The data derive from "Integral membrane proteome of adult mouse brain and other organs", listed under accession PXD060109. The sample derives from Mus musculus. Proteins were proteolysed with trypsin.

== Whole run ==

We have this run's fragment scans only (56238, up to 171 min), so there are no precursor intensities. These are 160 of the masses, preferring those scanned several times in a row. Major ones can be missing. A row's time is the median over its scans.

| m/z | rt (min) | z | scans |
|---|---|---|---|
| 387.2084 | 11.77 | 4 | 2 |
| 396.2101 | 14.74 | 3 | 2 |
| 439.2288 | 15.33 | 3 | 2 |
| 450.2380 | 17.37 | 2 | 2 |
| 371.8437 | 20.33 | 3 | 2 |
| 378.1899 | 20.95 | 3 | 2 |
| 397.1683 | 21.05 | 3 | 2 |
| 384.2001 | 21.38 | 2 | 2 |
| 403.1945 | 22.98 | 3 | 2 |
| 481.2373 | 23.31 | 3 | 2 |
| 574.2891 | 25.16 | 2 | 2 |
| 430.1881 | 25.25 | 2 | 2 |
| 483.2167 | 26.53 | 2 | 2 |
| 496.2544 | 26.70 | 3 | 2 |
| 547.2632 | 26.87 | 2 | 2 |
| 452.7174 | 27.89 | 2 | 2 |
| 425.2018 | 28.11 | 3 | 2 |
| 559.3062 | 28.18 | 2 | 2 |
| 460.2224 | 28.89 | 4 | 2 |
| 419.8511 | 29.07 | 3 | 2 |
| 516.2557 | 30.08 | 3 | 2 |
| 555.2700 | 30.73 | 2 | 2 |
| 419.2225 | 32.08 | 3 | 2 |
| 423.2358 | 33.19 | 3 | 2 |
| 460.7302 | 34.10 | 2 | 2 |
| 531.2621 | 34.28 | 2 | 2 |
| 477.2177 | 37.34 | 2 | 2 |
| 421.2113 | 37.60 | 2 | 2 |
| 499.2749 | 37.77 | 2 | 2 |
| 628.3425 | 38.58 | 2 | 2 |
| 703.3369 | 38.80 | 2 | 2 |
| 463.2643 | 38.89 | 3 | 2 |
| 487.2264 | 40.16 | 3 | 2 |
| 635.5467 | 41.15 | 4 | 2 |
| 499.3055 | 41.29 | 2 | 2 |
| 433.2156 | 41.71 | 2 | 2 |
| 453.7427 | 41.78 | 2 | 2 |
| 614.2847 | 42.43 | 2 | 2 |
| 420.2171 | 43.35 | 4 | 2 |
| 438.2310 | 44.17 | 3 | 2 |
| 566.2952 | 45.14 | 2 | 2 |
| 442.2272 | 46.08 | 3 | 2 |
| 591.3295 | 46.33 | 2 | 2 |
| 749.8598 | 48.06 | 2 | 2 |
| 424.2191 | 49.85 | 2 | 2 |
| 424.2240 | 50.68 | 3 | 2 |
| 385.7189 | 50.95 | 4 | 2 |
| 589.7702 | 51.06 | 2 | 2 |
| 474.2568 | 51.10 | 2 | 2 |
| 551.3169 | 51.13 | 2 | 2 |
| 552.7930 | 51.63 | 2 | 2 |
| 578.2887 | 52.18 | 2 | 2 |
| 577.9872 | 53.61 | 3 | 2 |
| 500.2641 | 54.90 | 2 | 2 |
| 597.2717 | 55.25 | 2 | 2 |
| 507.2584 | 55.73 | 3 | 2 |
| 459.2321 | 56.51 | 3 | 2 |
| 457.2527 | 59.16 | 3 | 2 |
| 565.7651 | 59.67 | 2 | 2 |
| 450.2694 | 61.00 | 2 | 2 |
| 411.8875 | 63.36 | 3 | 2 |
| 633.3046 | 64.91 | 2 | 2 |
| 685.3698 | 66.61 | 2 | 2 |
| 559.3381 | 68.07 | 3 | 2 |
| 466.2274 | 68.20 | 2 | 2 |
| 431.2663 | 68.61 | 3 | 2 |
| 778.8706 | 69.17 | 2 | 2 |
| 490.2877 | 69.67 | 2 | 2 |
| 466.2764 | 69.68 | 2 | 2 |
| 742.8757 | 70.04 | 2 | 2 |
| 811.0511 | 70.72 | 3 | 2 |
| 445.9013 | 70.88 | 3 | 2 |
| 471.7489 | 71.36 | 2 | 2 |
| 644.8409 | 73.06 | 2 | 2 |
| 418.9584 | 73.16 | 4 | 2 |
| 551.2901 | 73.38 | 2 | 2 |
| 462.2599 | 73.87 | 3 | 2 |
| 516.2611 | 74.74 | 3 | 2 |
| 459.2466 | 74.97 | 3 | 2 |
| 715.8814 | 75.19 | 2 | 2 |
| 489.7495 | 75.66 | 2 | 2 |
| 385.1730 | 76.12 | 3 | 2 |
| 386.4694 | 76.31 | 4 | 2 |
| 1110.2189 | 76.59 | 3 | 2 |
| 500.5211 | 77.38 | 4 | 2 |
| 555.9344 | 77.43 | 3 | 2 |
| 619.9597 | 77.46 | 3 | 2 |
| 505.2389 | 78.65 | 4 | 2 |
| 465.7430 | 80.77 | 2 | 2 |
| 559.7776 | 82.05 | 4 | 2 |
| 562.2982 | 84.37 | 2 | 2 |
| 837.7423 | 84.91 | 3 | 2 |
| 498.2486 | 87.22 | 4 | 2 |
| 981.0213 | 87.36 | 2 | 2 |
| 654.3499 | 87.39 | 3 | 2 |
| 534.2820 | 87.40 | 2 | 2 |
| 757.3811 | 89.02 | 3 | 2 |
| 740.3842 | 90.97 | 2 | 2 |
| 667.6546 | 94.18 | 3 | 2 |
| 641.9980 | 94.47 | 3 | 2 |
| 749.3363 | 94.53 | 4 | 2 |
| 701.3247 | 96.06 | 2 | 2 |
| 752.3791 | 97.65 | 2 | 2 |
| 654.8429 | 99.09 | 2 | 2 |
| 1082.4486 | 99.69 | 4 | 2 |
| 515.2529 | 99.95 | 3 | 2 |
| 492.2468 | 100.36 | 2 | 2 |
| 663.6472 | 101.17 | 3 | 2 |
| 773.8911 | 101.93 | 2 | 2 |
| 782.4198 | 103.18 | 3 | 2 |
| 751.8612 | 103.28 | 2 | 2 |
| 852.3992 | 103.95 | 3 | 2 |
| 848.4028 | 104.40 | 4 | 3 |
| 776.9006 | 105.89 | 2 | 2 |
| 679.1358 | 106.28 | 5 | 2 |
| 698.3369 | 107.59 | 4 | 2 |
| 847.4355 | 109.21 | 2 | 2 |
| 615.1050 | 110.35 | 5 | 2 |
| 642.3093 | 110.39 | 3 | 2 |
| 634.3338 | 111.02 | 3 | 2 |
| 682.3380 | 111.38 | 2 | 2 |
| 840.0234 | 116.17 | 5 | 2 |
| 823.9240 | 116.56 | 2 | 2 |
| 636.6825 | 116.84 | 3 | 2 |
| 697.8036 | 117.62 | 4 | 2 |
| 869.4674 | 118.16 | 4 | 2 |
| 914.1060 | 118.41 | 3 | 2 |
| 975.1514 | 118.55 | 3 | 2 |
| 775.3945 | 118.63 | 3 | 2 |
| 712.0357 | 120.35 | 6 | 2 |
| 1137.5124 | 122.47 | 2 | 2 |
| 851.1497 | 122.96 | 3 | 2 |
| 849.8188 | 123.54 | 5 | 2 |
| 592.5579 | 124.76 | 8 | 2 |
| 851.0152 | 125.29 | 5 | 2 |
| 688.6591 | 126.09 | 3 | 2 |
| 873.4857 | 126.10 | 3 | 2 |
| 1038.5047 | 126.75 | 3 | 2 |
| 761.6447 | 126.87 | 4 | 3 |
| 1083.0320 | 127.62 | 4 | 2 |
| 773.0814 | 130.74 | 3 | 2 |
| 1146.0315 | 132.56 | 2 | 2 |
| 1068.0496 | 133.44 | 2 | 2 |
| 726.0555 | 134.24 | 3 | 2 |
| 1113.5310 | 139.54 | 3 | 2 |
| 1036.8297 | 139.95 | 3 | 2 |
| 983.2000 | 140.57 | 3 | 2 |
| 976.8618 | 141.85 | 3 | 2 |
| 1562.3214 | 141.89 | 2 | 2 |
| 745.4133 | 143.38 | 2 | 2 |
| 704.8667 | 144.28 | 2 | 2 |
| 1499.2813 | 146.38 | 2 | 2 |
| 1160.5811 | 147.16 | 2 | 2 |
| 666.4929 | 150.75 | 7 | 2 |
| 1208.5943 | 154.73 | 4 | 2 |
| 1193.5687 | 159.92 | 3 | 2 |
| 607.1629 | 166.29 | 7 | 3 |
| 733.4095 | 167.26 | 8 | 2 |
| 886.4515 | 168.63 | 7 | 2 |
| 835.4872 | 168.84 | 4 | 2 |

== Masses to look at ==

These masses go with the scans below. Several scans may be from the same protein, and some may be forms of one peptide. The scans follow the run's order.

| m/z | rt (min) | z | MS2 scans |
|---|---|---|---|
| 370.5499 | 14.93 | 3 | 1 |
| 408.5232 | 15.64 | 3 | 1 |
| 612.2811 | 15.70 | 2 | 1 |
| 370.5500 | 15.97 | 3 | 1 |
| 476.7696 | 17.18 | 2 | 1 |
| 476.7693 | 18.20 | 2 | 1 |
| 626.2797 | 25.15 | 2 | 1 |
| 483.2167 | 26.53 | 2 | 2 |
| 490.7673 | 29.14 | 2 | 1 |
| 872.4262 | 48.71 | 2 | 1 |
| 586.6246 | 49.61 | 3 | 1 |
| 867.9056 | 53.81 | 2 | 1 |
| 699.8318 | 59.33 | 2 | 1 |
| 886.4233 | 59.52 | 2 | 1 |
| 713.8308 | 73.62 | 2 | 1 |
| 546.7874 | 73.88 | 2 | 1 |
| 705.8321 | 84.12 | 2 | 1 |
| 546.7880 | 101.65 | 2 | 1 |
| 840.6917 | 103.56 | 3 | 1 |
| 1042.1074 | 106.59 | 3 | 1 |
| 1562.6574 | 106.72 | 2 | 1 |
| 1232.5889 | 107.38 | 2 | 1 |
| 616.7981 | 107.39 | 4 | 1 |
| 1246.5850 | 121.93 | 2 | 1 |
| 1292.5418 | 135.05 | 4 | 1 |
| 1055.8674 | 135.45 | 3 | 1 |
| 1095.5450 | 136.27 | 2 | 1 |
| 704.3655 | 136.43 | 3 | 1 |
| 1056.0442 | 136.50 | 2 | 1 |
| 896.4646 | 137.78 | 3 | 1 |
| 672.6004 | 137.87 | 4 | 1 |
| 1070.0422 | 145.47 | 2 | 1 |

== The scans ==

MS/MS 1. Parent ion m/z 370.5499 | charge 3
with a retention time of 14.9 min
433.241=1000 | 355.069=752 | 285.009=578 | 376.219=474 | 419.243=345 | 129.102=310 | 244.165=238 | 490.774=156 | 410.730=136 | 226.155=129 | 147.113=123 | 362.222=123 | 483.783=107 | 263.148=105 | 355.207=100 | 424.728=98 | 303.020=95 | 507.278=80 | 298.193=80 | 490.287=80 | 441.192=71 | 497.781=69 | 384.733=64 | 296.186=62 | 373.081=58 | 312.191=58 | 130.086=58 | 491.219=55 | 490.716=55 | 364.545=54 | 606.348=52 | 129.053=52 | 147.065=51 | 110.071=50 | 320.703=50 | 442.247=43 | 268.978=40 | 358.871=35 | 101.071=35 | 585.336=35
Best candidate: RRPNVQNPK isolated at M+1 99%
Protein: Voltage-dependent calcium channel subunit alpha-2/delta-1 (Cacna2d1, O08532)
What each peak is: y1 at 147.113, y2 at 244.165, y5 at 585.336, b5²⁺ at 312.191, b6²⁺ at 376.219, b7²⁺ at 433.241, y1-H2O at 129.102, y1-NH3 at 130.086, y2-H2O at 226.155, b2-NH3 at 296.186, b4-NH3 at 507.278, b5-NH3 at 606.348, b7-NH3²⁺ at 424.728, Imm-Q at 101.071

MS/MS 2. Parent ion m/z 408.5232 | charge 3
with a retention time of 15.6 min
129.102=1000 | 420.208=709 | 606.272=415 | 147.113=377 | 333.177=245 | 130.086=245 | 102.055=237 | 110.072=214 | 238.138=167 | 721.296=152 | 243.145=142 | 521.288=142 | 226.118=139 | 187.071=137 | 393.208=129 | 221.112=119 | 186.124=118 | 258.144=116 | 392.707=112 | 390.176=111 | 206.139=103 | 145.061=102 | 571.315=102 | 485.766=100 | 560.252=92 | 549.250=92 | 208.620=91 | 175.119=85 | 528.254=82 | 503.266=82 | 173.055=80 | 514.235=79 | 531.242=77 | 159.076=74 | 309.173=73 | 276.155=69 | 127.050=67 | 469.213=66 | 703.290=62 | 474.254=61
Best candidate: NKM(ox)IDGESGEK 99%
Protein: Voltage-dependent calcium channel subunit alpha-2/delta-1 (Cacna2d1, O08532)
What each peak is: y1 at 147.113, y2 at 276.155, y3 at 333.177, y4 at 420.208, y5 at 549.250, y6 at 606.272, y7 at 721.296, b2 at 243.145, b3 at 390.176, b4 at 503.266, y1-H2O at 129.102, y1-NH3 at 130.086, y2-H2O at 258.144, y5-H2O at 531.242, y7-H2O at 703.290, b2-NH3 at 226.118, internal SG-H2O at 127.050, internal SG at 145.061, internal GE-CO at 159.076, internal DG at 173.055, internal GE at 187.071, Imm-E at 102.055

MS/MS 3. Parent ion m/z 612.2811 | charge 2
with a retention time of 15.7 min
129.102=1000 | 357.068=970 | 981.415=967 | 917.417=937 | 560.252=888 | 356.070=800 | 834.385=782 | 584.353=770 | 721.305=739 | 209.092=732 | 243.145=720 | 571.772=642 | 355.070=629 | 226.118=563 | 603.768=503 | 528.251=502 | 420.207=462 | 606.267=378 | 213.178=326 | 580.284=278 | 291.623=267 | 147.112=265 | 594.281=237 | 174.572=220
Same neutral mass as scan 2, at another charge and at about the same time. The peaks in common include scan 2's b2, y1, y4, y6 and y7.
Best candidate: NKM(ox)IDGESGEK 99%
Protein: Voltage-dependent calcium channel subunit alpha-2/delta-1 (Cacna2d1, O08532)
What each peak is: y1 at 147.112, y4 at 420.207, y6 at 606.267, y7 at 721.305, y8 at 834.385, y9 at 981.415, b2 at 243.145, y1-H2O at 129.102, y9-CH4SO at 917.417, b2-NH3 at 226.118, precursor-CH4SO²⁺ at 580.284, precursor-NH3²⁺ at 603.768

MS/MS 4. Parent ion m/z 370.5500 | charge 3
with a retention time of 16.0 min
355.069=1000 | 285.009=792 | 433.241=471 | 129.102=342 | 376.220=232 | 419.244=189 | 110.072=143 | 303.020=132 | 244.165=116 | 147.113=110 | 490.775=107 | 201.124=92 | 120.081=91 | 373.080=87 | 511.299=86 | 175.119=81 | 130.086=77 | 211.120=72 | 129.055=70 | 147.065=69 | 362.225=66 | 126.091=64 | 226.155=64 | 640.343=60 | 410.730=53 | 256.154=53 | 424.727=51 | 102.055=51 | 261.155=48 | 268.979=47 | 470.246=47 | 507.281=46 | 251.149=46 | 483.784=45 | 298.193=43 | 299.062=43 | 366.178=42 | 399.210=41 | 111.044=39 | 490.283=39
Best candidate: RRPNVQNPK isolated at M+1 70% / something unlisted 30%
Protein: Voltage-dependent calcium channel subunit alpha-2/delta-1 (Cacna2d1, O08532), if the peptide is right
What each peak is: y1 at 147.113, y2 at 244.165, b6²⁺ at 376.220, b7²⁺ at 433.241, y1-H2O at 129.102, y1-NH3 at 130.086, y2-H2O at 226.155, b4-NH3 at 507.281, b7-NH3²⁺ at 424.727

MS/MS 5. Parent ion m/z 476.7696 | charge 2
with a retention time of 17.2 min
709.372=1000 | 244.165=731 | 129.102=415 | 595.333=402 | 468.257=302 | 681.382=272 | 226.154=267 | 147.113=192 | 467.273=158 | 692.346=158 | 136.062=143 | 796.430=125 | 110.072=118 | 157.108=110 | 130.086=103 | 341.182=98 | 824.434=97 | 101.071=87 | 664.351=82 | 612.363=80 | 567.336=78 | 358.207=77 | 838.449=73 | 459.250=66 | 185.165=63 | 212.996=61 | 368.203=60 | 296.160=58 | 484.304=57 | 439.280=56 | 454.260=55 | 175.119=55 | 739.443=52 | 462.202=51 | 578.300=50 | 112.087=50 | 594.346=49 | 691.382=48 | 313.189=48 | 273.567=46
Best candidate: RPNVQNPK 99%
Protein: Voltage-dependent calcium channel subunit alpha-2/delta-1 (Cacna2d1, O08532)
What each peak is: y1 at 147.113, y2 at 244.165, y3 at 358.207, y7 at 796.430, b3 at 368.203, b4 at 467.273, b5 at 595.333, b6 at 709.372, y1-H2O at 129.102, y1-NH3 at 130.086, y2-H2O at 226.154, y3-NH3 at 341.182, b5-NH3 at 578.300, b6-NH3 at 692.346, a4 at 439.280, a5 at 567.336, a6 at 681.382, precursor-NH3²⁺ at 468.257, Imm-Q at 101.071, Imm-R-NH3 at 112.087

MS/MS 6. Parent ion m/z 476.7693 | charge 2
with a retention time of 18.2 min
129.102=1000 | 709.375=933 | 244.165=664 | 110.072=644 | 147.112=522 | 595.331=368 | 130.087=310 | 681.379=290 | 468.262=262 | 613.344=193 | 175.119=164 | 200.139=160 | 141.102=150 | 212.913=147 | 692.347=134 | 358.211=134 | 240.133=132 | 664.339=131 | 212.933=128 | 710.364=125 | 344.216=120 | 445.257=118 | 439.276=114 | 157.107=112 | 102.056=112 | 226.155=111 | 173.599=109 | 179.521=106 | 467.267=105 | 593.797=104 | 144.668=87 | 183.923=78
Same precursor as scan 5. The peaks in common include that scan's b4, b5, b6, y1, y2 and y3.
Best candidate: RPNVQNPK 98%
Protein: Voltage-dependent calcium channel subunit alpha-2/delta-1 (Cacna2d1, O08532)
What each peak is: y1 at 147.112, y2 at 244.165, y3 at 358.211, b4 at 467.267, b5 at 595.331, b6 at 709.375, y1-H2O at 129.102, y1-NH3 at 130.087, y2-H2O at 226.155, b6-NH3 at 692.347, a4 at 439.276, a6 at 681.379, precursor-NH3²⁺ at 468.262

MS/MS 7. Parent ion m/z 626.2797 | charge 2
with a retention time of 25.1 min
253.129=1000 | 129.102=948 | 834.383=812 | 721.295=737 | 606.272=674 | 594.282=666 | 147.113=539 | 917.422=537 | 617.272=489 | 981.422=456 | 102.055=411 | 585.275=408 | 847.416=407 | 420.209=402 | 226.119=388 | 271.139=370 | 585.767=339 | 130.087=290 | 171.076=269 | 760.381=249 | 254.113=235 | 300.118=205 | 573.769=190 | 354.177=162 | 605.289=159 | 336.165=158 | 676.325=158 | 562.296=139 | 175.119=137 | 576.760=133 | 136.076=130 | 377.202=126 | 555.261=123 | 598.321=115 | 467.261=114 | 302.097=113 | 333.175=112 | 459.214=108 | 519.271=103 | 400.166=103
Relative to scan 2, the neutral mass is about 28.00 Da heavier. Shared peaks include scan 2's y1, y3, y4, y6 and y7. Shifted by that mass: scan 2's b2 to 271.139.
Best candidate: (fo)-NKM(ox)IDGESGEK 90%
Protein: Voltage-dependent calcium channel subunit alpha-2/delta-1 (Cacna2d1, O08532)
What each peak is: y1 at 147.113, y3 at 333.175, y4 at 420.209, y6 at 606.272, y7 at 721.295, y8 at 834.383, y9 at 981.422, y10²⁺ at 555.261, b2 at 271.139, y1-H2O at 129.102, y1-NH3 at 130.087, y9-CH4SO at 917.422, b2-H2O at 253.129, b2-NH3 at 254.113, b3-CH4SO at 354.177, b3-H2O at 400.166, b4-CH4SO at 467.261, precursor-CH4SO²⁺ at 594.282, precursor-H2O²⁺ at 617.272, internal DGE at 302.097, Imm-E at 102.055

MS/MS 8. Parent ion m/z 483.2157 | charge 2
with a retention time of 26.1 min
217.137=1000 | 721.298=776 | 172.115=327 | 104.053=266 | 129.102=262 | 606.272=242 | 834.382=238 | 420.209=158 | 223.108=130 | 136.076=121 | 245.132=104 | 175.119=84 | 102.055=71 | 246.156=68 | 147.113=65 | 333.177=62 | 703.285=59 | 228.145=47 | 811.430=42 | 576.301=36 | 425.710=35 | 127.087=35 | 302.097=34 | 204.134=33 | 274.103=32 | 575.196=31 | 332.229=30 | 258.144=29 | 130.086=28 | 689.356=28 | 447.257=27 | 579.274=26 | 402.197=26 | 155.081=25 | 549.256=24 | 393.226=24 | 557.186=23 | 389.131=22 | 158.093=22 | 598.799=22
Against scan 3, the neutral mass is about 258.13 Da lighter. Recurring here: that scan's y1, y4, y6, y7 and y8.
Best candidate: MIDGESGEK 99%
Protein: Voltage-dependent calcium channel subunit alpha-2/delta-1 (Cacna2d1, O08532)
What each peak is: y1 at 147.113, y3 at 333.177, y4 at 420.209, y5 at 549.256, y6 at 606.272, y7 at 721.298, y8 at 834.382, b2 at 245.132, y1-H2O at 129.102, y1-NH3 at 130.086, y2-H2O at 258.144, y4-H2O at 402.197, y7-H2O at 703.285, a2 at 217.137, internal GES at 274.103, internal DGE at 302.097, internal DGES at 389.131, Imm-E at 102.055, Imm-M at 104.053
Probable second peptide in the scan: SYKAEYEEDKGK, charge 3, m/z 482.90; its peaks: y2 at 204.134, y3 at 332.229, y4 at 447.257, y5 at 576.301, b5 at 579.274

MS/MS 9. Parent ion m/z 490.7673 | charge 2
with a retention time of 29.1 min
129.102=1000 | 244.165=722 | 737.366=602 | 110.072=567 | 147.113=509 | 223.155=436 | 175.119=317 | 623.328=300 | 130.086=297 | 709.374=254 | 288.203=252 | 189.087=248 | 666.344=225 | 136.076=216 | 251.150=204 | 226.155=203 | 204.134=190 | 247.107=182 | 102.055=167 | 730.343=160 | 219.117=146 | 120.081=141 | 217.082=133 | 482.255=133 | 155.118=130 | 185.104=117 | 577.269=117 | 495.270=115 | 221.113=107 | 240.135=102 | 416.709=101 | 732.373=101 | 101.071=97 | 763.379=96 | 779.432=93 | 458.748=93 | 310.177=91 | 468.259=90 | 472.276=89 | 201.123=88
Compared with scan 5, the neutral mass is about 28.00 Da heavier. Shared peaks include that scan's y1 and y2. Shifted by that mass: that scan's b4 to 495.270, b5 to 623.328, b6 to 737.366.
Best candidate: (fo)-RPNVQNPK 80% / something unlisted 20%
Protein: Voltage-dependent calcium channel subunit alpha-2/delta-1 (Cacna2d1, O08532), if the peptide is right
What each peak is: y1 at 147.113, y2 at 244.165, b1 at 185.104, b4 at 495.270, b5 at 623.328, b6 at 737.366, y1-H2O at 129.102, y1-NH3 at 130.086, y2-H2O at 226.155, y4-H2O at 468.259, a6 at 709.374, precursor-NH3²⁺ at 482.255, Imm-Q at 101.071

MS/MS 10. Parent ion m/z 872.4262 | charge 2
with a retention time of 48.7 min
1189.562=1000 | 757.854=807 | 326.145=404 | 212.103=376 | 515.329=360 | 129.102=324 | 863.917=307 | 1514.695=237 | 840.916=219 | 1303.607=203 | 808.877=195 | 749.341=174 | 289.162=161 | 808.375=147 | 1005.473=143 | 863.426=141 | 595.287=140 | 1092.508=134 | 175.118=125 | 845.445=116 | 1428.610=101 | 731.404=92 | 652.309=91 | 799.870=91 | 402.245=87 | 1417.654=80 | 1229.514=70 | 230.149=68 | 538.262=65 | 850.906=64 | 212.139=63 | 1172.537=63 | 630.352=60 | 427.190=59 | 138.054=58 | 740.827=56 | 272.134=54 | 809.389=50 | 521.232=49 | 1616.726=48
Best candidate: KTPNNPSC(cam)NTDLINR 99%
Protein: Voltage-dependent calcium channel subunit alpha-2/delta-1 (Cacna2d1, O08532)
What each peak is: y1 at 175.118, y2 at 289.162, y3 at 402.245, y4 at 515.329, y5 at 630.352, y6 at 731.404, y7 at 845.445, y8 at 1005.473, y9 at 1092.508, y10 at 1189.562, y10²⁺ at 595.287, y11 at 1303.607, y11²⁺ at 652.309, y12 at 1417.654, y13 at 1514.695, y13²⁺ at 757.854, y14²⁺ at 808.375, b2 at 230.149, b11 at 1229.514, y2-NH3 at 272.134, y10-NH3 at 1172.537, y13-NH3²⁺ at 749.341, y14-NH3²⁺ at 799.870, b2-H2O at 212.139, b5-NH3 at 538.262, precursor-H2O²⁺ at 863.426, precursor-NH3²⁺ at 863.917, internal PN at 212.103, internal PNN at 326.145, internal TPNN at 427.190, y14²⁺ isotope at 808.877

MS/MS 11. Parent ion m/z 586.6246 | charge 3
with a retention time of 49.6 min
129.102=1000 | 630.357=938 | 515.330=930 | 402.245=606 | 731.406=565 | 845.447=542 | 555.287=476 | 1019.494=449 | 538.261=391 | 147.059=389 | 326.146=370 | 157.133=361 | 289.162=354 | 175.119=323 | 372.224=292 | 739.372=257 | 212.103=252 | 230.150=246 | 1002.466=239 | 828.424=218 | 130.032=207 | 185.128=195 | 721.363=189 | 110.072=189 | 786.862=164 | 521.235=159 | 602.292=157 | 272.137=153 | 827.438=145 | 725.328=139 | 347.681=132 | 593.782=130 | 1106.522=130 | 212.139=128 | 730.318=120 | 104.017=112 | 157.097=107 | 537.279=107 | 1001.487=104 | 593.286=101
Compared with scan 10, the neutral mass is about 14.01 Da heavier. Shared peaks include that scan's b2, y1, y2, y3, y4, y5, y6 and y7. Moved by the same mass, divided by the ion's charge: scan 10's y8 to 1019.494, y9 to 1106.522, y10²⁺ to 602.292.
Best candidate: KTPNNPSC(pam)NTDLINR 90%
Protein: Voltage-dependent calcium channel subunit alpha-2/delta-1 (Cacna2d1, O08532)
What each peak is: y1 at 175.119, y2 at 289.162, y3 at 402.245, y4 at 515.330, y5 at 630.357, y6 at 731.406, y7 at 845.447, y8 at 1019.494, y9 at 1106.522, y10²⁺ at 602.292, b2 at 230.150, b5 at 555.287, b7 at 739.372, y2-NH3 at 272.137, y7-H2O at 827.438, y7-NH3 at 828.424, y8-H2O at 1001.487, y8-NH3 at 1002.466, y10-H2O²⁺ at 593.286, y10-NH3²⁺ at 593.782, b2-H2O at 212.139, b5-H2O at 537.279, b5-NH3 at 538.261, b7-H2O at 721.363, internal PN at 212.103, internal PNN at 326.146

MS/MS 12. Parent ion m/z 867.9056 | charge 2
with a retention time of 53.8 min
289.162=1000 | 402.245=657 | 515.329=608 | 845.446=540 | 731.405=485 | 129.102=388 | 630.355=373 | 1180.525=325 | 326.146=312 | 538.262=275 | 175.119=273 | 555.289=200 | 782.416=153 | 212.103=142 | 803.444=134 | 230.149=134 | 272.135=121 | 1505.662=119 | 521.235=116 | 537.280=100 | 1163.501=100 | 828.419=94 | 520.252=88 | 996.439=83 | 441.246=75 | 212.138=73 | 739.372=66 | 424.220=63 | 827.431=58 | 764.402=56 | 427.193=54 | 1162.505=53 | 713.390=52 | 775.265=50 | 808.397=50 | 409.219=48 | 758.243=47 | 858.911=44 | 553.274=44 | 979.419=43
Against scan 10, this peptide measures about 9.04 Da lighter. Recurring here: that scan's b2, y1, y2, y3, y4, y5, y6 and y7. Moved by the same mass: scan 10's y8 to 996.439, y10 to 1180.525, y13 to 1505.662.
Best candidate: KTPNNPSC(triox)NTDLINR 90%
Protein: Voltage-dependent calcium channel subunit alpha-2/delta-1 (Cacna2d1, O08532)
What each peak is: y1 at 175.119, y2 at 289.162, y3 at 402.245, y4 at 515.329, y5 at 630.355, y6 at 731.405, y7 at 845.446, y8 at 996.439, y10 at 1180.525, y13 at 1505.662, b2 at 230.149, b4 at 441.246, b5 at 555.289, b7 at 739.372, y2-NH3 at 272.135, y6-H2O at 713.390, y7-H2O at 827.431, y7-NH3 at 828.419, y8-NH3 at 979.419, y10-H2O at 1162.505, y10-NH3 at 1163.501, b2-H2O at 212.138, b4-NH3 at 424.220, b5-H2O at 537.280, b5-NH3 at 538.262, internal PN at 212.103, internal PNN at 326.146, internal TPNN at 427.193

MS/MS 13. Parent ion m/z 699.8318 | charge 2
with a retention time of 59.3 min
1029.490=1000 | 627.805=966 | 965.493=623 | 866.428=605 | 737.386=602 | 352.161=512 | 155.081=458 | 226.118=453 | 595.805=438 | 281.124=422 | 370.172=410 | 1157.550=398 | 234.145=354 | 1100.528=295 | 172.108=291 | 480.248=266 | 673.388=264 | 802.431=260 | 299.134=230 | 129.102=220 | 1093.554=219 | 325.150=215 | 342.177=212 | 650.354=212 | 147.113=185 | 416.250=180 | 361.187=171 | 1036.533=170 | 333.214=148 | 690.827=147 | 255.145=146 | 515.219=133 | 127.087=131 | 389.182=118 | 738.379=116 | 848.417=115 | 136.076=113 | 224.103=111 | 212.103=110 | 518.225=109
Best candidate: SGPGAYESGIM(ox)VSK 99%
Protein: Voltage-dependent calcium channel subunit alpha-2/delta-1 (Cacna2d1, O08532)
What each peak is: y1 at 147.113, y2 at 234.145, y3 at 333.214, y4 at 480.248, y6 at 650.354, y7 at 737.386, y8 at 866.428, y9 at 1029.490, y10 at 1100.528, y11 at 1157.550, y12²⁺ at 627.805, b4 at 299.134, b5 at 370.172, y1-H2O at 129.102, y4-CH4SO at 416.250, y7-CH4SO at 673.388, y8-CH4SO at 802.431, y8-H2O at 848.417, y9-CH4SO at 965.493, y10-CH4SO at 1036.533, y11-CH4SO at 1093.554, y12-CH4SO²⁺ at 595.805, b3-H2O at 224.103, b4-H2O at 281.124, b5-H2O at 352.161, a5 at 342.177, precursor-H2O²⁺ at 690.827, internal GP-CO at 127.087, internal GP at 155.081, internal GPG at 212.103, internal PGA at 226.118, internal PGAY at 389.182, internal PGAYE at 518.225, Imm-Y at 136.076

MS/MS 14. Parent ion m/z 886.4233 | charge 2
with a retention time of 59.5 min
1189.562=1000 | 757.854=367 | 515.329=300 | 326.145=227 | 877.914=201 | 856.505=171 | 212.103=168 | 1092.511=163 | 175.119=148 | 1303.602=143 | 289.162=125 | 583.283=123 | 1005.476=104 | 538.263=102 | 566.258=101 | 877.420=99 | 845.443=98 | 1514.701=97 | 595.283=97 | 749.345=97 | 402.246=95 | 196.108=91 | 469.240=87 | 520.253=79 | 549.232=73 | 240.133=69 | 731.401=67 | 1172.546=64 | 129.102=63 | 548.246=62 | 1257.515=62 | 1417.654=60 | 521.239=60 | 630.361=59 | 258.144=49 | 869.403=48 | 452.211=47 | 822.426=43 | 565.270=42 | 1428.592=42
Against scan 10, the neutral mass is about 27.99 Da heavier. Recurring here: that scan's y8, y9, y10, y10²⁺, y11, y12, y13 and y13²⁺. Moved by the same mass: that scan's b2 to 258.144, b11 to 1257.515.
Best candidate: (fo)-KTPNNPSC(cam)NTDLINR 80% / KT(fo)PNNPSC(cam)NTDLINR 10%
Protein: Voltage-dependent calcium channel subunit alpha-2/delta-1 (Cacna2d1, O08532)
What each peak is for the leading candidate: y1 at 175.119, y2 at 289.162, y3 at 402.246, y4 at 515.329, y5 at 630.361, y6 at 731.401, y7 at 845.443, y8 at 1005.476, y9 at 1092.511, y10 at 1189.562, y10²⁺ at 595.283, y11 at 1303.602, y12 at 1417.654, y13 at 1514.701, y13²⁺ at 757.854, b2 at 258.144, b4 at 469.240, b5 at 583.283, b11 at 1257.515, y10-NH3 at 1172.546, b2-H2O at 240.133, b4-NH3 at 452.211, b5-H2O at 565.270, b5-NH3 at 566.258, a1 at 129.102, precursor-H2O²⁺ at 877.420, precursor-NH3²⁺ at 877.914, internal PN at 212.103, internal PNN at 326.145

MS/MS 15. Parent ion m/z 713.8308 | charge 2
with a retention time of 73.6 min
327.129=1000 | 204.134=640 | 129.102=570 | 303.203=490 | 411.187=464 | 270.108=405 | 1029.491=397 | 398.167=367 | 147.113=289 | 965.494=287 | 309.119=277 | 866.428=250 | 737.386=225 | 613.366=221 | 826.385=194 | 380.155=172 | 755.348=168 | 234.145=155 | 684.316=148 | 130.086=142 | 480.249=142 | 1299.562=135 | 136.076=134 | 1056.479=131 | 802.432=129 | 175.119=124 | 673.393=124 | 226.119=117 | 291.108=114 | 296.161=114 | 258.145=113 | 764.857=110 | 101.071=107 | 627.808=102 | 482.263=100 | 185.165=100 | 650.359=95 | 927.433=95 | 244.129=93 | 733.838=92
Against scan 13, this peptide measures about 28.00 Da heavier. Shared peaks include that scan's y1, y2, y4, y6, y7, y8, y9 and y12²⁺. Shifted by that mass: scan 13's b4 to 327.129, b5 to 398.167.
Best candidate: (fo)-SGPGAYESGIM(ox)VSK 85% / something unlisted 15%
Protein: Voltage-dependent calcium channel subunit alpha-2/delta-1 (Cacna2d1, O08532)
What each peak is: y1 at 147.113, y2 at 234.145, y4 at 480.249, y6 at 650.359, y7 at 737.386, y8 at 866.428, y9 at 1029.491, y12²⁺ at 627.808, b3 at 270.108, b4 at 327.129, b5 at 398.167, y1-H2O at 129.102, y1-NH3 at 130.086, y8-CH4SO at 802.432, y9-CH4SO at 965.494, b4-H2O at 309.119, b5-H2O at 380.155, internal PGA at 226.119, internal SGI at 258.145, Imm-Y at 136.076

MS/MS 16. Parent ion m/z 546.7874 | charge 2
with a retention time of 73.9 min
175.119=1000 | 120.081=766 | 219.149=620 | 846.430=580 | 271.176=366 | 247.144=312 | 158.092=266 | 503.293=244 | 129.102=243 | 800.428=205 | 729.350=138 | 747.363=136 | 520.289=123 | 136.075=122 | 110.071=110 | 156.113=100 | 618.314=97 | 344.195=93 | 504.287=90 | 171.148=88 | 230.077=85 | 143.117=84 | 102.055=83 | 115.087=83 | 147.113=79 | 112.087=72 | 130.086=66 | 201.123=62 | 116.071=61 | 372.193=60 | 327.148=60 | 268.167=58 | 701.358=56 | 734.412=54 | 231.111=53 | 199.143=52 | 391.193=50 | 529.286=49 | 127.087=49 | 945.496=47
Best candidate: FVVT(fo)DGGITR 90%
Protein: Voltage-dependent calcium channel subunit alpha-2/delta-1 (Cacna2d1, O08532)
What each peak is: y1 at 175.119, y5 at 503.293, y6 at 618.314, y7 at 747.363, y8 at 846.430, y9 at 945.496, b2 at 247.144, y1-NH3 at 158.092, y7-H2O at 729.350, a2 at 219.149, internal VV-CO at 171.148, internal VV at 199.143, internal DGG at 230.077, Imm-R-NH3 at 112.087, Imm-F at 120.081

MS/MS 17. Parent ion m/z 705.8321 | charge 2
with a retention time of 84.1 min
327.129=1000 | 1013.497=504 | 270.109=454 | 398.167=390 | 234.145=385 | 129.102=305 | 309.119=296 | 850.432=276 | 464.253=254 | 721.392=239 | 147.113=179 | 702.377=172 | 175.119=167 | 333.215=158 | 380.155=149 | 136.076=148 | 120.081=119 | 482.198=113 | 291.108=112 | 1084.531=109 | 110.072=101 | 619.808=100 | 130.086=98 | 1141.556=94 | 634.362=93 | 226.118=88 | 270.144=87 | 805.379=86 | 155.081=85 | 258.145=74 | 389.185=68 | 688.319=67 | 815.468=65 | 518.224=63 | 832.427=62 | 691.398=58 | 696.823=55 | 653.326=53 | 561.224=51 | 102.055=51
Compared with scan 15, this peptide measures about 16.00 Da lighter. Shared peaks include scan 15's b3, b4, b5, y1 and y2. Shifted by that mass: scan 15's y4 to 464.253, y6 to 634.362, y7 to 721.392, y8 to 850.432, y9 to 1013.497.
Best candidate: (fo)-SGPGAYESGIMVSK 85% / something unlisted 15%
Protein: Voltage-dependent calcium channel subunit alpha-2/delta-1 (Cacna2d1, O08532)
What each peak is: y1 at 147.113, y2 at 234.145, y3 at 333.215, y4 at 464.253, y6 at 634.362, y7 at 721.392, y8 at 850.432, y9 at 1013.497, y10 at 1084.531, y11 at 1141.556, y12²⁺ at 619.808, b3 at 270.109, b4 at 327.129, b5 at 398.167, y1-H2O at 129.102, y1-NH3 at 130.086, y8-H2O at 832.427, b4-H2O at 309.119, b5-H2O at 380.155, precursor-H2O²⁺ at 696.823, internal GP at 155.081, internal PGA at 226.118, internal SGI at 258.145, internal PGAY at 389.185, internal PGAYE at 518.224, Imm-E at 102.055, Imm-Y at 136.076

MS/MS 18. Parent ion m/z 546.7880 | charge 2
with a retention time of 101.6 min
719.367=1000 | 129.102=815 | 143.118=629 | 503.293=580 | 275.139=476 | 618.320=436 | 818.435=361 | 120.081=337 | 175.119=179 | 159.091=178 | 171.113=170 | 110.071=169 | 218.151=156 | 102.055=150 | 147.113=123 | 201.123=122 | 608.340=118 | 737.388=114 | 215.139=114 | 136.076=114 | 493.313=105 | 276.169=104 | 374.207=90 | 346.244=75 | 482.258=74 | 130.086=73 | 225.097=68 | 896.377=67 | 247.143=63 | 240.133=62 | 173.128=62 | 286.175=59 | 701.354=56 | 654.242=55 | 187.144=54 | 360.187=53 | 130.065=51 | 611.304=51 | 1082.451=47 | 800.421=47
Same precursor as scan 16, but 28 min later. A modification may sit on another residue here, which would move the fragments between the two sites. Shared peaks include scan 16's y1, y5 and y6.
Best candidate: (fo)-FVVTDGGITR 75% / something unlisted 25%
Protein: Voltage-dependent calcium channel subunit alpha-2/delta-1 (Cacna2d1, O08532), if the peptide is right
What each peak is: y1 at 175.119, y2 at 276.169, y5 at 503.293, y6 at 618.320, y7 at 719.367, y7²⁺ at 360.187, y8 at 818.435, b2 at 275.139, b3 at 374.207, y7-H2O at 701.354, y8-H2O at 800.421, a2 at 247.143, internal GI-CO at 143.118, internal GI at 171.113, internal VT-CO at 173.128, internal IT-CO at 187.144, internal VT at 201.123, internal IT at 215.139, Imm-F at 120.081

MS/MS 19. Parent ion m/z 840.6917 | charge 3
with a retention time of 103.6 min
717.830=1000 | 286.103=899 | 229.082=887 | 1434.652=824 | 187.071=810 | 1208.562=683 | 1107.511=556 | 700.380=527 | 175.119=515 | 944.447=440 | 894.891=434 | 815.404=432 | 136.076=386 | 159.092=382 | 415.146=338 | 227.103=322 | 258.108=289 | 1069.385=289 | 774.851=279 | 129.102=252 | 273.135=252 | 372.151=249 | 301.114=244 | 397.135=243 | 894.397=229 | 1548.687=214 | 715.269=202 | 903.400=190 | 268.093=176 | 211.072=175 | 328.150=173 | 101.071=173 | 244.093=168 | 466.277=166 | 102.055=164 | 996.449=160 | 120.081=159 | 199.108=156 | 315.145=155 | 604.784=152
Best candidate: (fo)-EAGENWQENPETYEDSFYKR 85% / something unlisted 15%
Protein: Voltage-dependent calcium channel subunit alpha-2/delta-1 (Cacna2d1, O08532)
What each peak is: y1 at 175.119, y3 at 466.277, y5 at 700.380, y6 at 815.404, y7 at 944.447, y8 at 1107.511, y9 at 1208.562, y9²⁺ at 604.784, y11 at 1434.652, y11²⁺ at 717.830, y12 at 1548.687, y12²⁺ at 774.851, y14²⁺ at 903.400, y15²⁺ at 996.449, b2 at 229.082, b3 at 286.103, b4 at 415.146, b6 at 715.269, y14-H2O²⁺ at 894.397, y14-NH3²⁺ at 894.891, b2-H2O at 211.072, b3-H2O at 268.093, b4-H2O at 397.135, b9-NH3 at 1069.385, a3 at 258.108, internal GE at 187.071, internal PE-CO at 199.108, internal PE at 227.103, internal EN at 244.093, internal GEN at 301.114, internal WQ at 315.145, internal PET at 328.150, internal QEN at 372.151, Imm-Q at 101.071, Imm-E at 102.055, Imm-F at 120.081, Imm-Y at 136.076, Imm-W at 159.092

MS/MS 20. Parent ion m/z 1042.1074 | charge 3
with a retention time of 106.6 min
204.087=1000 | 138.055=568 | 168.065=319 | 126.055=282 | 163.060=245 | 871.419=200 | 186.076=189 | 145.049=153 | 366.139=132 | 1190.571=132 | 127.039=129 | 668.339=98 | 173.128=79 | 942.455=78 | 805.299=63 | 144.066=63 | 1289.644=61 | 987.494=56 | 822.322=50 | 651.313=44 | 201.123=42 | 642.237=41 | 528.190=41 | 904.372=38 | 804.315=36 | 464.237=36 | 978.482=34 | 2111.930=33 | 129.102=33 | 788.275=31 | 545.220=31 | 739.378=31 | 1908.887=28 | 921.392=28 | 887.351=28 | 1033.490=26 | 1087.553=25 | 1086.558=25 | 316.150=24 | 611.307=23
Best candidate: not identified

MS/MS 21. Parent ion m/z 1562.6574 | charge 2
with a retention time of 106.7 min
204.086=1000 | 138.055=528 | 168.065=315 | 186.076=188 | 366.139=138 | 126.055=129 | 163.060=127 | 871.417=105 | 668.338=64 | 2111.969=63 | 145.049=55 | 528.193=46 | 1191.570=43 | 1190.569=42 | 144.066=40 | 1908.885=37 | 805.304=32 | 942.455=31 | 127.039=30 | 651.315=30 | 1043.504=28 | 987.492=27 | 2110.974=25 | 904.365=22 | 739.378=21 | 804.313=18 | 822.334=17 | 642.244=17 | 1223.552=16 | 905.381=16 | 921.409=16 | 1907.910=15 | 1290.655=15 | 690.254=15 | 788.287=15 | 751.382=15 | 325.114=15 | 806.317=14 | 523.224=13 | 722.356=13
Best candidate: SLDNDNYVFTAPYFN(HexNAc2Hex5)K 90%
Protein: Voltage-dependent calcium channel subunit alpha-2/delta-1 (Cacna2d1, O08532)
What each peak is: y5 at 668.338, y6 at 739.378, y8 at 987.492, b7 at 822.334, b8 at 921.409, y5-NH3 at 651.315, y6-NH3 at 722.356, b6-NH3 at 642.244, b7-H2O at 804.313, b7-NH3 at 805.304, b8-NH3 at 904.365, oxonium HexNAc fragment at 138.055, oxonium HexNAc fragment at 144.066, oxonium HexNAc-2H2O at 168.065, oxonium HexNAc-H2O at 186.076, oxonium HexNAc at 204.086, oxonium HexHexNAc at 366.139, oxonium Hex2HexNAc at 528.193, Y0 at 1907.910, Y1 at 2110.974

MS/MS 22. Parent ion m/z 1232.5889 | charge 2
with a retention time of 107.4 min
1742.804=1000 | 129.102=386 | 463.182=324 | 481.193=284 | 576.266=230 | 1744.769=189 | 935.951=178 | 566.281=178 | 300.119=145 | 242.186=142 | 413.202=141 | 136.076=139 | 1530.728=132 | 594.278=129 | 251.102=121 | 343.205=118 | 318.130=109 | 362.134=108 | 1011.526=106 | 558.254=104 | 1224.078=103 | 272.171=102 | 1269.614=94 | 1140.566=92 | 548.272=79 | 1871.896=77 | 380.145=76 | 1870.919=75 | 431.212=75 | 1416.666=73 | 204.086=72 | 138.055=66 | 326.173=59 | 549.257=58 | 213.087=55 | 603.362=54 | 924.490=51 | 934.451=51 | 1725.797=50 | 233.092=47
Best candidate: YSETLKPDNFEESGYTFIAPR 99%
Protein: Voltage-dependent calcium channel subunit alpha-2/delta-1 (Cacna2d1, O08532)
What each peak is: y2 at 272.171, y3 at 343.205, y5 at 603.362, y8 at 924.490, y9 at 1011.526, y10 at 1140.566, y11 at 1269.614, y12 at 1416.666, y13 at 1530.728, y15 at 1742.804, y16 at 1870.919, y16²⁺ at 935.951, b2 at 251.102, b3 at 380.145, b4 at 481.193, b5 at 594.278, b8 at 934.451, y15-NH3 at 1725.797, b2-H2O at 233.092, b3-H2O at 362.134, b4-H2O at 463.182, b5-H2O at 576.266, a5 at 566.281, precursor-NH3²⁺ at 1224.078, internal PD at 213.087, internal LK at 242.186, internal SET-H2O at 300.119, internal SET at 318.130, internal SETL at 431.212, Imm-Y at 136.076

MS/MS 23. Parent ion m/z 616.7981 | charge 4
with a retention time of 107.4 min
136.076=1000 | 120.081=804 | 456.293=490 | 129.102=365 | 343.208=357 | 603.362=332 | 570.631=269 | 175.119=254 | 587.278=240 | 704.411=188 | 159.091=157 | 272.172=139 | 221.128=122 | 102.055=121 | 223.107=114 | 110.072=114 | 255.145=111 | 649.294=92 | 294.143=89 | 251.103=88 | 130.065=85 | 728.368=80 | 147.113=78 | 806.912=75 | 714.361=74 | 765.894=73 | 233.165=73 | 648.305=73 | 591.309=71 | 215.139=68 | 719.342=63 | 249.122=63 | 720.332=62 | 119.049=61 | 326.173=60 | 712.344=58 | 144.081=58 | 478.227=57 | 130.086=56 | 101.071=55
The same neutral mass as scan 22, at another charge and at about the same time. Shared peaks include that scan's b2, y2, y3 and y5.
Best candidate: YSETLKPDNFEESGYTFIAPR 90%
Protein: Voltage-dependent calcium channel subunit alpha-2/delta-1 (Cacna2d1, O08532)
What each peak is: y1 at 175.119, y2 at 272.172, y3 at 343.208, y4 at 456.293, y5 at 603.362, y6 at 704.411, b2 at 251.103, y2-NH3 at 255.145, a2 at 223.107, internal TL at 215.139, internal TF-CO at 221.128, internal TF at 249.122, Imm-E at 102.055, Imm-F at 120.081, Imm-Y at 136.076

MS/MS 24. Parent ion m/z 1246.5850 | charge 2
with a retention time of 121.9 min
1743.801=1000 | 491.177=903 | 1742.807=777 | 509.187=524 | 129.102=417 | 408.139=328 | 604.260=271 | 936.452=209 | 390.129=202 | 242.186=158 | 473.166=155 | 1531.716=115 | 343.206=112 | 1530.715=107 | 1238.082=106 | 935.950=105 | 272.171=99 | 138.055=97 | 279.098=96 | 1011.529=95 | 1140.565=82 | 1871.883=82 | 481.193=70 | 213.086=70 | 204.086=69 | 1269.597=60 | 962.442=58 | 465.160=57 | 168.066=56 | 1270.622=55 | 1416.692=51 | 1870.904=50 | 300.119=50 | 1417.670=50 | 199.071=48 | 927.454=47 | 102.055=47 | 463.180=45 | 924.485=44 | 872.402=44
Against scan 23, the neutral mass is about 27.99 Da heavier. The peaks in common include scan 23's y2 and y3. Shifted by that mass: that scan's b2 to 279.098.
Best candidate: (fo)-YSETLKPDNFEESGYTFIAPR 85% / something unlisted 15%
Protein: Voltage-dependent calcium channel subunit alpha-2/delta-1 (Cacna2d1, O08532)
What each peak is: y2 at 272.171, y3 at 343.206, y8 at 924.485, y9 at 1011.529, y10 at 1140.565, y11 at 1269.597, y12 at 1416.692, y13 at 1530.715, y15 at 1742.807, y16 at 1870.904, y16²⁺ at 935.950, b2 at 279.098, b3 at 408.139, b4 at 509.187, b8 at 962.442, b3-H2O at 390.129, b4-H2O at 491.177, b5-H2O at 604.260, a4 at 481.193, precursor-NH3²⁺ at 1238.082, internal PD at 213.086, internal LK at 242.186, Imm-E at 102.055, y16²⁺ isotope at 936.452, y13 isotope at 1531.716, y15 isotope at 1743.801

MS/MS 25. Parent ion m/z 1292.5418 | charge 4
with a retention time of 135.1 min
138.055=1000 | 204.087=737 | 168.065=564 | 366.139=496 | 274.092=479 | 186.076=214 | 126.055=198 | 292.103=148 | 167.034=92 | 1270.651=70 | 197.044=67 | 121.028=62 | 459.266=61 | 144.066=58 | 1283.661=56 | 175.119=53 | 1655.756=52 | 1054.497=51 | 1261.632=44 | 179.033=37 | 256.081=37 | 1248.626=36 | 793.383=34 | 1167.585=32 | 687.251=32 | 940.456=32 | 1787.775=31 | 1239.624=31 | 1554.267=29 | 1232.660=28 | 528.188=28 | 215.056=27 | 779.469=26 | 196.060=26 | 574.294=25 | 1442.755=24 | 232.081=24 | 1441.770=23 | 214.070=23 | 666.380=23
Best candidate: unassigned

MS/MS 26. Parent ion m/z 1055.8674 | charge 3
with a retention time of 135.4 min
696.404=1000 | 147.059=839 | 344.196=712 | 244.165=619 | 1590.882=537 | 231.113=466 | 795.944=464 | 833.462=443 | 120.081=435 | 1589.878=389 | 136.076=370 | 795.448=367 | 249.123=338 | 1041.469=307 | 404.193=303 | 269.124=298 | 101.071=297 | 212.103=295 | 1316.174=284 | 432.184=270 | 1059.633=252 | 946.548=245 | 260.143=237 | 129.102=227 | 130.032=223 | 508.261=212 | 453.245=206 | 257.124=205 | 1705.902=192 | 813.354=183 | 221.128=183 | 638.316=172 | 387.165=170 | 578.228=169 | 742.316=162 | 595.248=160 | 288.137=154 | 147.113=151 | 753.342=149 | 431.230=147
Best candidate: FTLC(pam)PNGYYFAIDPNGYVLLHPNLQPK 35% / something unlisted 65%
Protein: Voltage-dependent calcium channel subunit alpha-2/delta-1 (Cacna2d1, O08532), if the peptide is right
What each peak is: y1 at 147.113, y2 at 244.165, y6 at 696.404, y7 at 833.462, y8 at 946.548, y9 at 1059.633, y14 at 1589.878, y14²⁺ at 795.448, b2 at 249.123, y1-H2O at 129.102, b2-H2O at 231.113, b3-H2O at 344.196, a2 at 221.128, internal PN at 212.103, internal LC(pam)-CO at 260.143, internal PNG at 269.124, internal LC(pam) at 288.137, internal PNGY at 432.184, internal PNLQ at 453.245, internal PNGYY at 595.248, internal PNGYYF at 742.316, Imm-Q at 101.071, Imm-F at 120.081, Imm-Y at 136.076, y14²⁺ isotope at 795.944, y14 isotope at 1590.882

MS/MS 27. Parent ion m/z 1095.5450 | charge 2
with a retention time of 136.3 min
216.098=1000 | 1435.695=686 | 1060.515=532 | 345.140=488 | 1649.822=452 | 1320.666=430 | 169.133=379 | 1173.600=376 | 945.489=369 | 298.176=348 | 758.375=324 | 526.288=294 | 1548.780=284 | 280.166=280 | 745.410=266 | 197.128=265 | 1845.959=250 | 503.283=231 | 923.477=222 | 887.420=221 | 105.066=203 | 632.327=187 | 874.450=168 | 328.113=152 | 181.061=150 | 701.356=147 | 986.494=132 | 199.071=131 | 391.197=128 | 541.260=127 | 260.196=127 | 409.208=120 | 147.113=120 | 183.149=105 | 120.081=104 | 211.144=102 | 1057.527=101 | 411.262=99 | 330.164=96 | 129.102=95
Best candidate: SQEPVTLDFLDAELENEIK 99%
Protein: Voltage-dependent calcium channel subunit alpha-2/delta-1 (Cacna2d1, O08532)
What each peak is: y1 at 147.113, y2 at 260.196, y4 at 503.283, y5 at 632.327, y6 at 745.410, y7 at 874.450, y8 at 945.489, y9 at 1060.515, y10 at 1173.600, y11 at 1320.666, y12 at 1435.695, y13 at 1548.780, y14 at 1649.822, y16 at 1845.959, y16²⁺ at 923.477, b2 at 216.098, b3 at 345.140, b5 at 541.260, y1-H2O at 129.102, b2-NH3 at 199.071, b3-NH3 at 328.113, internal PV-CO at 169.133, internal PV at 197.128, internal PVT-H2O at 280.166, internal PVT at 298.176, internal TLD at 330.164, internal PVTL at 411.262, internal PVTLD at 526.288, Imm-F at 120.081

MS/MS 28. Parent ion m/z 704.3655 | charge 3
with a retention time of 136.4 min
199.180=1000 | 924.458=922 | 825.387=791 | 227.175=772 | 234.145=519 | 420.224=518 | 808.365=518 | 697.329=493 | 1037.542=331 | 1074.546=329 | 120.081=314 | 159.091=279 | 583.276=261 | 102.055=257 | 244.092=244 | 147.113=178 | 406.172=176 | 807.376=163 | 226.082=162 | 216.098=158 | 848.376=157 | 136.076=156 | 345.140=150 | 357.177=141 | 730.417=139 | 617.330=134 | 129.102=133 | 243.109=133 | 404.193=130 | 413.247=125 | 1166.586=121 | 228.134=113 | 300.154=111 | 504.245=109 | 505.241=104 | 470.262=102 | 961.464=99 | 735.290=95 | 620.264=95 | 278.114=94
Best candidate: ILLDAGFTNELVQNYWSK 99%
Protein: Voltage-dependent calcium channel subunit alpha-2/delta-1 (Cacna2d1, O08532)
What each peak is: y1 at 147.113, y2 at 234.145, y3 at 420.224, y5 at 697.329, y6 at 825.387, y7 at 924.458, y8 at 1037.542, y9 at 1166.586, b2 at 227.175, b7 at 730.417, b10 at 1074.546, y1-H2O at 129.102, y6-H2O at 807.376, y6-NH3 at 808.365, y6-H2O²⁺ at 404.193, a2 at 199.180, internal TN at 216.098, internal NE-H2O at 226.082, internal VQ at 228.134, internal QN at 243.109, internal NE at 244.092, internal NY at 278.114, internal LDA at 300.154, internal TNE at 345.140, internal NEL at 357.177, internal QNY at 406.172, internal ELVQ at 470.262, internal VQNY at 505.241, Imm-E at 102.055, Imm-F at 120.081, Imm-Y at 136.076, Imm-W at 159.091

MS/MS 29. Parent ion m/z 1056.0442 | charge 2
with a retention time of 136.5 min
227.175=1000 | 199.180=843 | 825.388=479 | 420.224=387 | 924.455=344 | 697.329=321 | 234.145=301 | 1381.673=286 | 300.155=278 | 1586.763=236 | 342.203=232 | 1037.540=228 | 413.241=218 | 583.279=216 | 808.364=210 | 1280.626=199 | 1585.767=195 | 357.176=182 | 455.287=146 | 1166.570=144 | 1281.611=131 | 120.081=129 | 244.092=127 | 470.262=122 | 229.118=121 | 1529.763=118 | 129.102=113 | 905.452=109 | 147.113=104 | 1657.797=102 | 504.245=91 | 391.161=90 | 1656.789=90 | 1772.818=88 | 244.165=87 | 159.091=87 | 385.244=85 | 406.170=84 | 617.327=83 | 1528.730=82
Same neutral mass as scan 28, at another charge and at about the same time. Recurring here: that scan's b2, y1, y2, y3, y5, y6, y7 and y8.
Best candidate: ILLDAGFTNELVQNYWSK 98%
Protein: Voltage-dependent calcium channel subunit alpha-2/delta-1 (Cacna2d1, O08532)
What each peak is: y1 at 147.113, y2 at 234.145, y3 at 420.224, y5 at 697.329, y6 at 825.388, y7 at 924.455, y8 at 1037.540, y10 at 1280.626, y11 at 1381.673, y12 at 1528.730, y13 at 1585.767, y14 at 1656.789, b2 at 227.175, b4 at 455.287, y1-H2O at 129.102, y6-NH3 at 808.364, a2 at 199.180, internal LD at 229.118, internal NE at 244.092, internal LDA at 300.155, internal LLD at 342.203, internal NEL at 357.176, internal DAGF at 391.161, internal QNY at 406.170, internal LLDA at 413.241, internal ELVQ at 470.262, Imm-F at 120.081, Imm-W at 159.091, y13 isotope at 1586.763, y14 isotope at 1657.797

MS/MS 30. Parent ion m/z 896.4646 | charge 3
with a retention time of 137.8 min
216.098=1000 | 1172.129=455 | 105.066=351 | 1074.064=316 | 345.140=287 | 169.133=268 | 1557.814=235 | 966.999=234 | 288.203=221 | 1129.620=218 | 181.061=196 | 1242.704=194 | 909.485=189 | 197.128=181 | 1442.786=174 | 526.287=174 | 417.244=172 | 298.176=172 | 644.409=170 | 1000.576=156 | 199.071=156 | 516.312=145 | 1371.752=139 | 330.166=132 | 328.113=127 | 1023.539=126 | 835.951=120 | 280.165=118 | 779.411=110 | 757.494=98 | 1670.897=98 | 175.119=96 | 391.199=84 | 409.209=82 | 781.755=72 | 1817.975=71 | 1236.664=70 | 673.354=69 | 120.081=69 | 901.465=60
Against scan 27, the neutral mass is about 497.30 Da heavier. Shared peaks include scan 27's b2 and b3. Moved by the same mass: that scan's y1 to 644.409 (y5 here), y2 to 757.494 (y6 here), y4 to 1000.576 (y8 here), y5 to 1129.620 (y9 here), y6 to 1242.704 (y10 here).
Best candidate: SQEPVTLDFLDAELENEIKVEIR 99%
Protein: Voltage-dependent calcium channel subunit alpha-2/delta-1 (Cacna2d1, O08532)
What each peak is: y1 at 175.119, y2 at 288.203, y3 at 417.244, y4 at 516.312, y5 at 644.409, y6 at 757.494, y8 at 1000.576, y9 at 1129.620, y10 at 1242.704, y11 at 1371.752, y12 at 1442.786, y13 at 1557.814, y13²⁺ at 779.411, y14 at 1670.897, y14²⁺ at 835.951, y15 at 1817.975, y15²⁺ at 909.485, y16²⁺ at 966.999, y17²⁺ at 1023.539, y18²⁺ at 1074.064, y20²⁺ at 1172.129, y20³⁺ at 781.755, b2 at 216.098, b3 at 345.140, b2-NH3 at 199.071, b3-NH3 at 328.113, internal PV-CO at 169.133, internal PV at 197.128, internal PVT-H2O at 280.165, internal PVT at 298.176, internal TLD at 330.166, internal PVTLD at 526.287, internal PVTLDF at 673.354, Imm-F at 120.081

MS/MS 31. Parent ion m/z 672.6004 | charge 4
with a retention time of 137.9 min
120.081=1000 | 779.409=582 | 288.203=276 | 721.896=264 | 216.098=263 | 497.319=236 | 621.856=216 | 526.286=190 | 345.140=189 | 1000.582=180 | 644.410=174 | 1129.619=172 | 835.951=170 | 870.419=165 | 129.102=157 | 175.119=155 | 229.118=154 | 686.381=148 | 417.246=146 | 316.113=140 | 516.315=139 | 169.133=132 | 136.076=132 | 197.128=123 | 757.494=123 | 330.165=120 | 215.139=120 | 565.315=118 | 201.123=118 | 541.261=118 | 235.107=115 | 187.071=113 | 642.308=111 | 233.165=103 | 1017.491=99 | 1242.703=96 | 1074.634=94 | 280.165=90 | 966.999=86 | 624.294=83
Same neutral mass as scan 30, in a different charge state and at about the same time. The peaks in common include that scan's y5, y6, y8, y9, y10, y13²⁺, y14²⁺ and y16²⁺.
Best candidate: SQEPVTLDFLDAELENEIKVEIR 99%
Protein: Voltage-dependent calcium channel subunit alpha-2/delta-1 (Cacna2d1, O08532)
What each peak is: y1 at 175.119, y2 at 288.203, y3 at 417.246, y4 at 516.315, y5 at 644.410, y6 at 757.494, y8 at 1000.582, y9 at 1129.619, y9²⁺ at 565.315, y10 at 1242.703, y10²⁺ at 621.856, y11²⁺ at 686.381, y12²⁺ at 721.896, y13²⁺ at 779.409, y14²⁺ at 835.951, y16²⁺ at 966.999, b2 at 216.098, b3 at 345.140, b5 at 541.261, b6 at 642.308, b8 at 870.419, b9 at 1017.491, b6-H2O at 624.294, internal PV-CO at 169.133, internal DA at 187.071, internal PV at 197.128, internal VT at 201.123, internal TL at 215.139, internal LD at 229.118, internal DAE at 316.113, internal TLD at 330.165, internal PVTLD at 526.286, Imm-F at 120.081

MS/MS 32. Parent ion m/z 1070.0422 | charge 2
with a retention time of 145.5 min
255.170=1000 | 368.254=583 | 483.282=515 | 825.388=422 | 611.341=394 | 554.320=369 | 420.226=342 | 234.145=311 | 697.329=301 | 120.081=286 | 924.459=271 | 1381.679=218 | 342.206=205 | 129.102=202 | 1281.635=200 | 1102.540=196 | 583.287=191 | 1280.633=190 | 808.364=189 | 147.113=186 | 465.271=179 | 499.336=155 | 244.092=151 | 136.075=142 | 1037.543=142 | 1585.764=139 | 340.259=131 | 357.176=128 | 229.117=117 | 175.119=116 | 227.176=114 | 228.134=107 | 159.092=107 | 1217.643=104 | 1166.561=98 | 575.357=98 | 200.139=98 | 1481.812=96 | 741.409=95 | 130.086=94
Compared with scan 28, the neutral mass is about 28.00 Da heavier. Recurring here: scan 28's y1, y2, y3, y5, y6, y7 and y8. Moved by the same mass: that scan's b2 to 255.170, b10 to 1102.540.
Best candidate: (fo)-ILLDAGFTNELVQNYWSK 90%
Protein: Voltage-dependent calcium channel subunit alpha-2/delta-1 (Cacna2d1, O08532)
What each peak is: y1 at 147.113, y2 at 234.145, y3 at 420.226, y4 at 583.287, y5 at 697.329, y6 at 825.388, y7 at 924.459, y8 at 1037.543, y10 at 1280.633, y11 at 1381.679, y13 at 1585.764, b2 at 255.170, b3 at 368.254, b4 at 483.282, b5 at 554.320, b6 at 611.341, b10 at 1102.540, y1-H2O at 129.102, y1-NH3 at 130.086, y6-NH3 at 808.364, b4-H2O at 465.271, a2 at 227.176, a3 at 340.259, internal VQ-CO at 200.139, internal VQ at 228.134, internal LD at 229.117, internal NE at 244.092, internal NEL at 357.176, Imm-F at 120.081, Imm-Y at 136.075, Imm-W at 159.092, y10 isotope at 1281.635

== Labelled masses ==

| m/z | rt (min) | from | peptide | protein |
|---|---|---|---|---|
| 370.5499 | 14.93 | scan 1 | RRPNVQNPK isolated at M+1 | Cacna2d1 |
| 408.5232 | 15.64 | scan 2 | NKM(ox)IDGESGEK | Cacna2d1 |
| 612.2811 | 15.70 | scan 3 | NKM(ox)IDGESGEK | Cacna2d1 |
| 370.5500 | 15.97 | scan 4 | RRPNVQNPK isolated at M+1 (uncertain) | Cacna2d1, if the peptide is right |
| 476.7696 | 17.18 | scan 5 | RPNVQNPK | Cacna2d1 |
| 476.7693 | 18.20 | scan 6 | RPNVQNPK | Cacna2d1 |
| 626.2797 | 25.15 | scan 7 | (fo)-NKM(ox)IDGESGEK | Cacna2d1 |
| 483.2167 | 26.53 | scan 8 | MIDGESGEK | Cacna2d1 |
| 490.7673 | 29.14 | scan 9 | (fo)-RPNVQNPK (uncertain) | Cacna2d1, if the peptide is right |
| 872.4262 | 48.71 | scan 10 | KTPNNPSC(cam)NTDLINR | Cacna2d1 |
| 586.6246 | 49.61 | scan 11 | KTPNNPSC(pam)NTDLINR | Cacna2d1 |
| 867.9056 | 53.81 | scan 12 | KTPNNPSC(triox)NTDLINR | Cacna2d1 |
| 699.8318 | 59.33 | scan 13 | SGPGAYESGIM(ox)VSK | Cacna2d1 |
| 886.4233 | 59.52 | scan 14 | (fo)-KTPNNPSC(cam)NTDLINR (site uncertain) | Cacna2d1 |
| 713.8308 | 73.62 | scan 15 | (fo)-SGPGAYESGIM(ox)VSK | Cacna2d1 |
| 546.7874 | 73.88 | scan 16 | FVVT(fo)DGGITR | Cacna2d1 |
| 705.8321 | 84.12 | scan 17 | (fo)-SGPGAYESGIMVSK | Cacna2d1 |
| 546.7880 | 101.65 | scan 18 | (fo)-FVVTDGGITR (uncertain) | Cacna2d1, if the peptide is right |
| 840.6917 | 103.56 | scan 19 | (fo)-EAGENWQENPETYEDSFYKR | Cacna2d1 |
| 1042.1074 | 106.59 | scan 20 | unknown | - |
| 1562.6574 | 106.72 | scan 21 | SLDNDNYVFTAPYFN(HexNAc2Hex5)K | Cacna2d1 |
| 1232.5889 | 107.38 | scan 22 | YSETLKPDNFEESGYTFIAPR | Cacna2d1 |
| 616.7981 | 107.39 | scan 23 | YSETLKPDNFEESGYTFIAPR | Cacna2d1 |
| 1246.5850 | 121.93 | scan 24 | (fo)-YSETLKPDNFEESGYTFIAPR | Cacna2d1 |
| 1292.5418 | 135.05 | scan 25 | unknown | - |
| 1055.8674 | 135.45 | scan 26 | FTLC(pam)PNGYYFAIDPNGYVLLHPNLQPK (only a guess) | Cacna2d1, if the peptide is right |
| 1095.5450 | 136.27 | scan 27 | SQEPVTLDFLDAELENEIK | Cacna2d1 |
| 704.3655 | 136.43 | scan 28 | ILLDAGFTNELVQNYWSK | Cacna2d1 |
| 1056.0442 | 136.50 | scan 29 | ILLDAGFTNELVQNYWSK | Cacna2d1 |
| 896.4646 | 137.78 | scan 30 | SQEPVTLDFLDAELENEIKVEIR | Cacna2d1 |
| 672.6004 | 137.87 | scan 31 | SQEPVTLDFLDAELENEIKVEIR | Cacna2d1 |
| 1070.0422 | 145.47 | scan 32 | (fo)-ILLDAGFTNELVQNYWSK | Cacna2d1 |

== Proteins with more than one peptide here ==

- Scans 1, 2, 3, 5, 6, 7, 8, 10, 11, 12, 13, 14, 15, 16, 17, 19, 21, 22, 23, 24, 27, 28, 29, 30, 31 and 32: 13 peptides of Voltage-dependent calcium channel subunit alpha-2/delta-1 (Cacna2d1, O08532). These scans cover residues 544-586, 644-664, 690-722, 733-742 and 747-796 of its 1103 residues. Scans 4, 9, 18 and 26 may belong here too.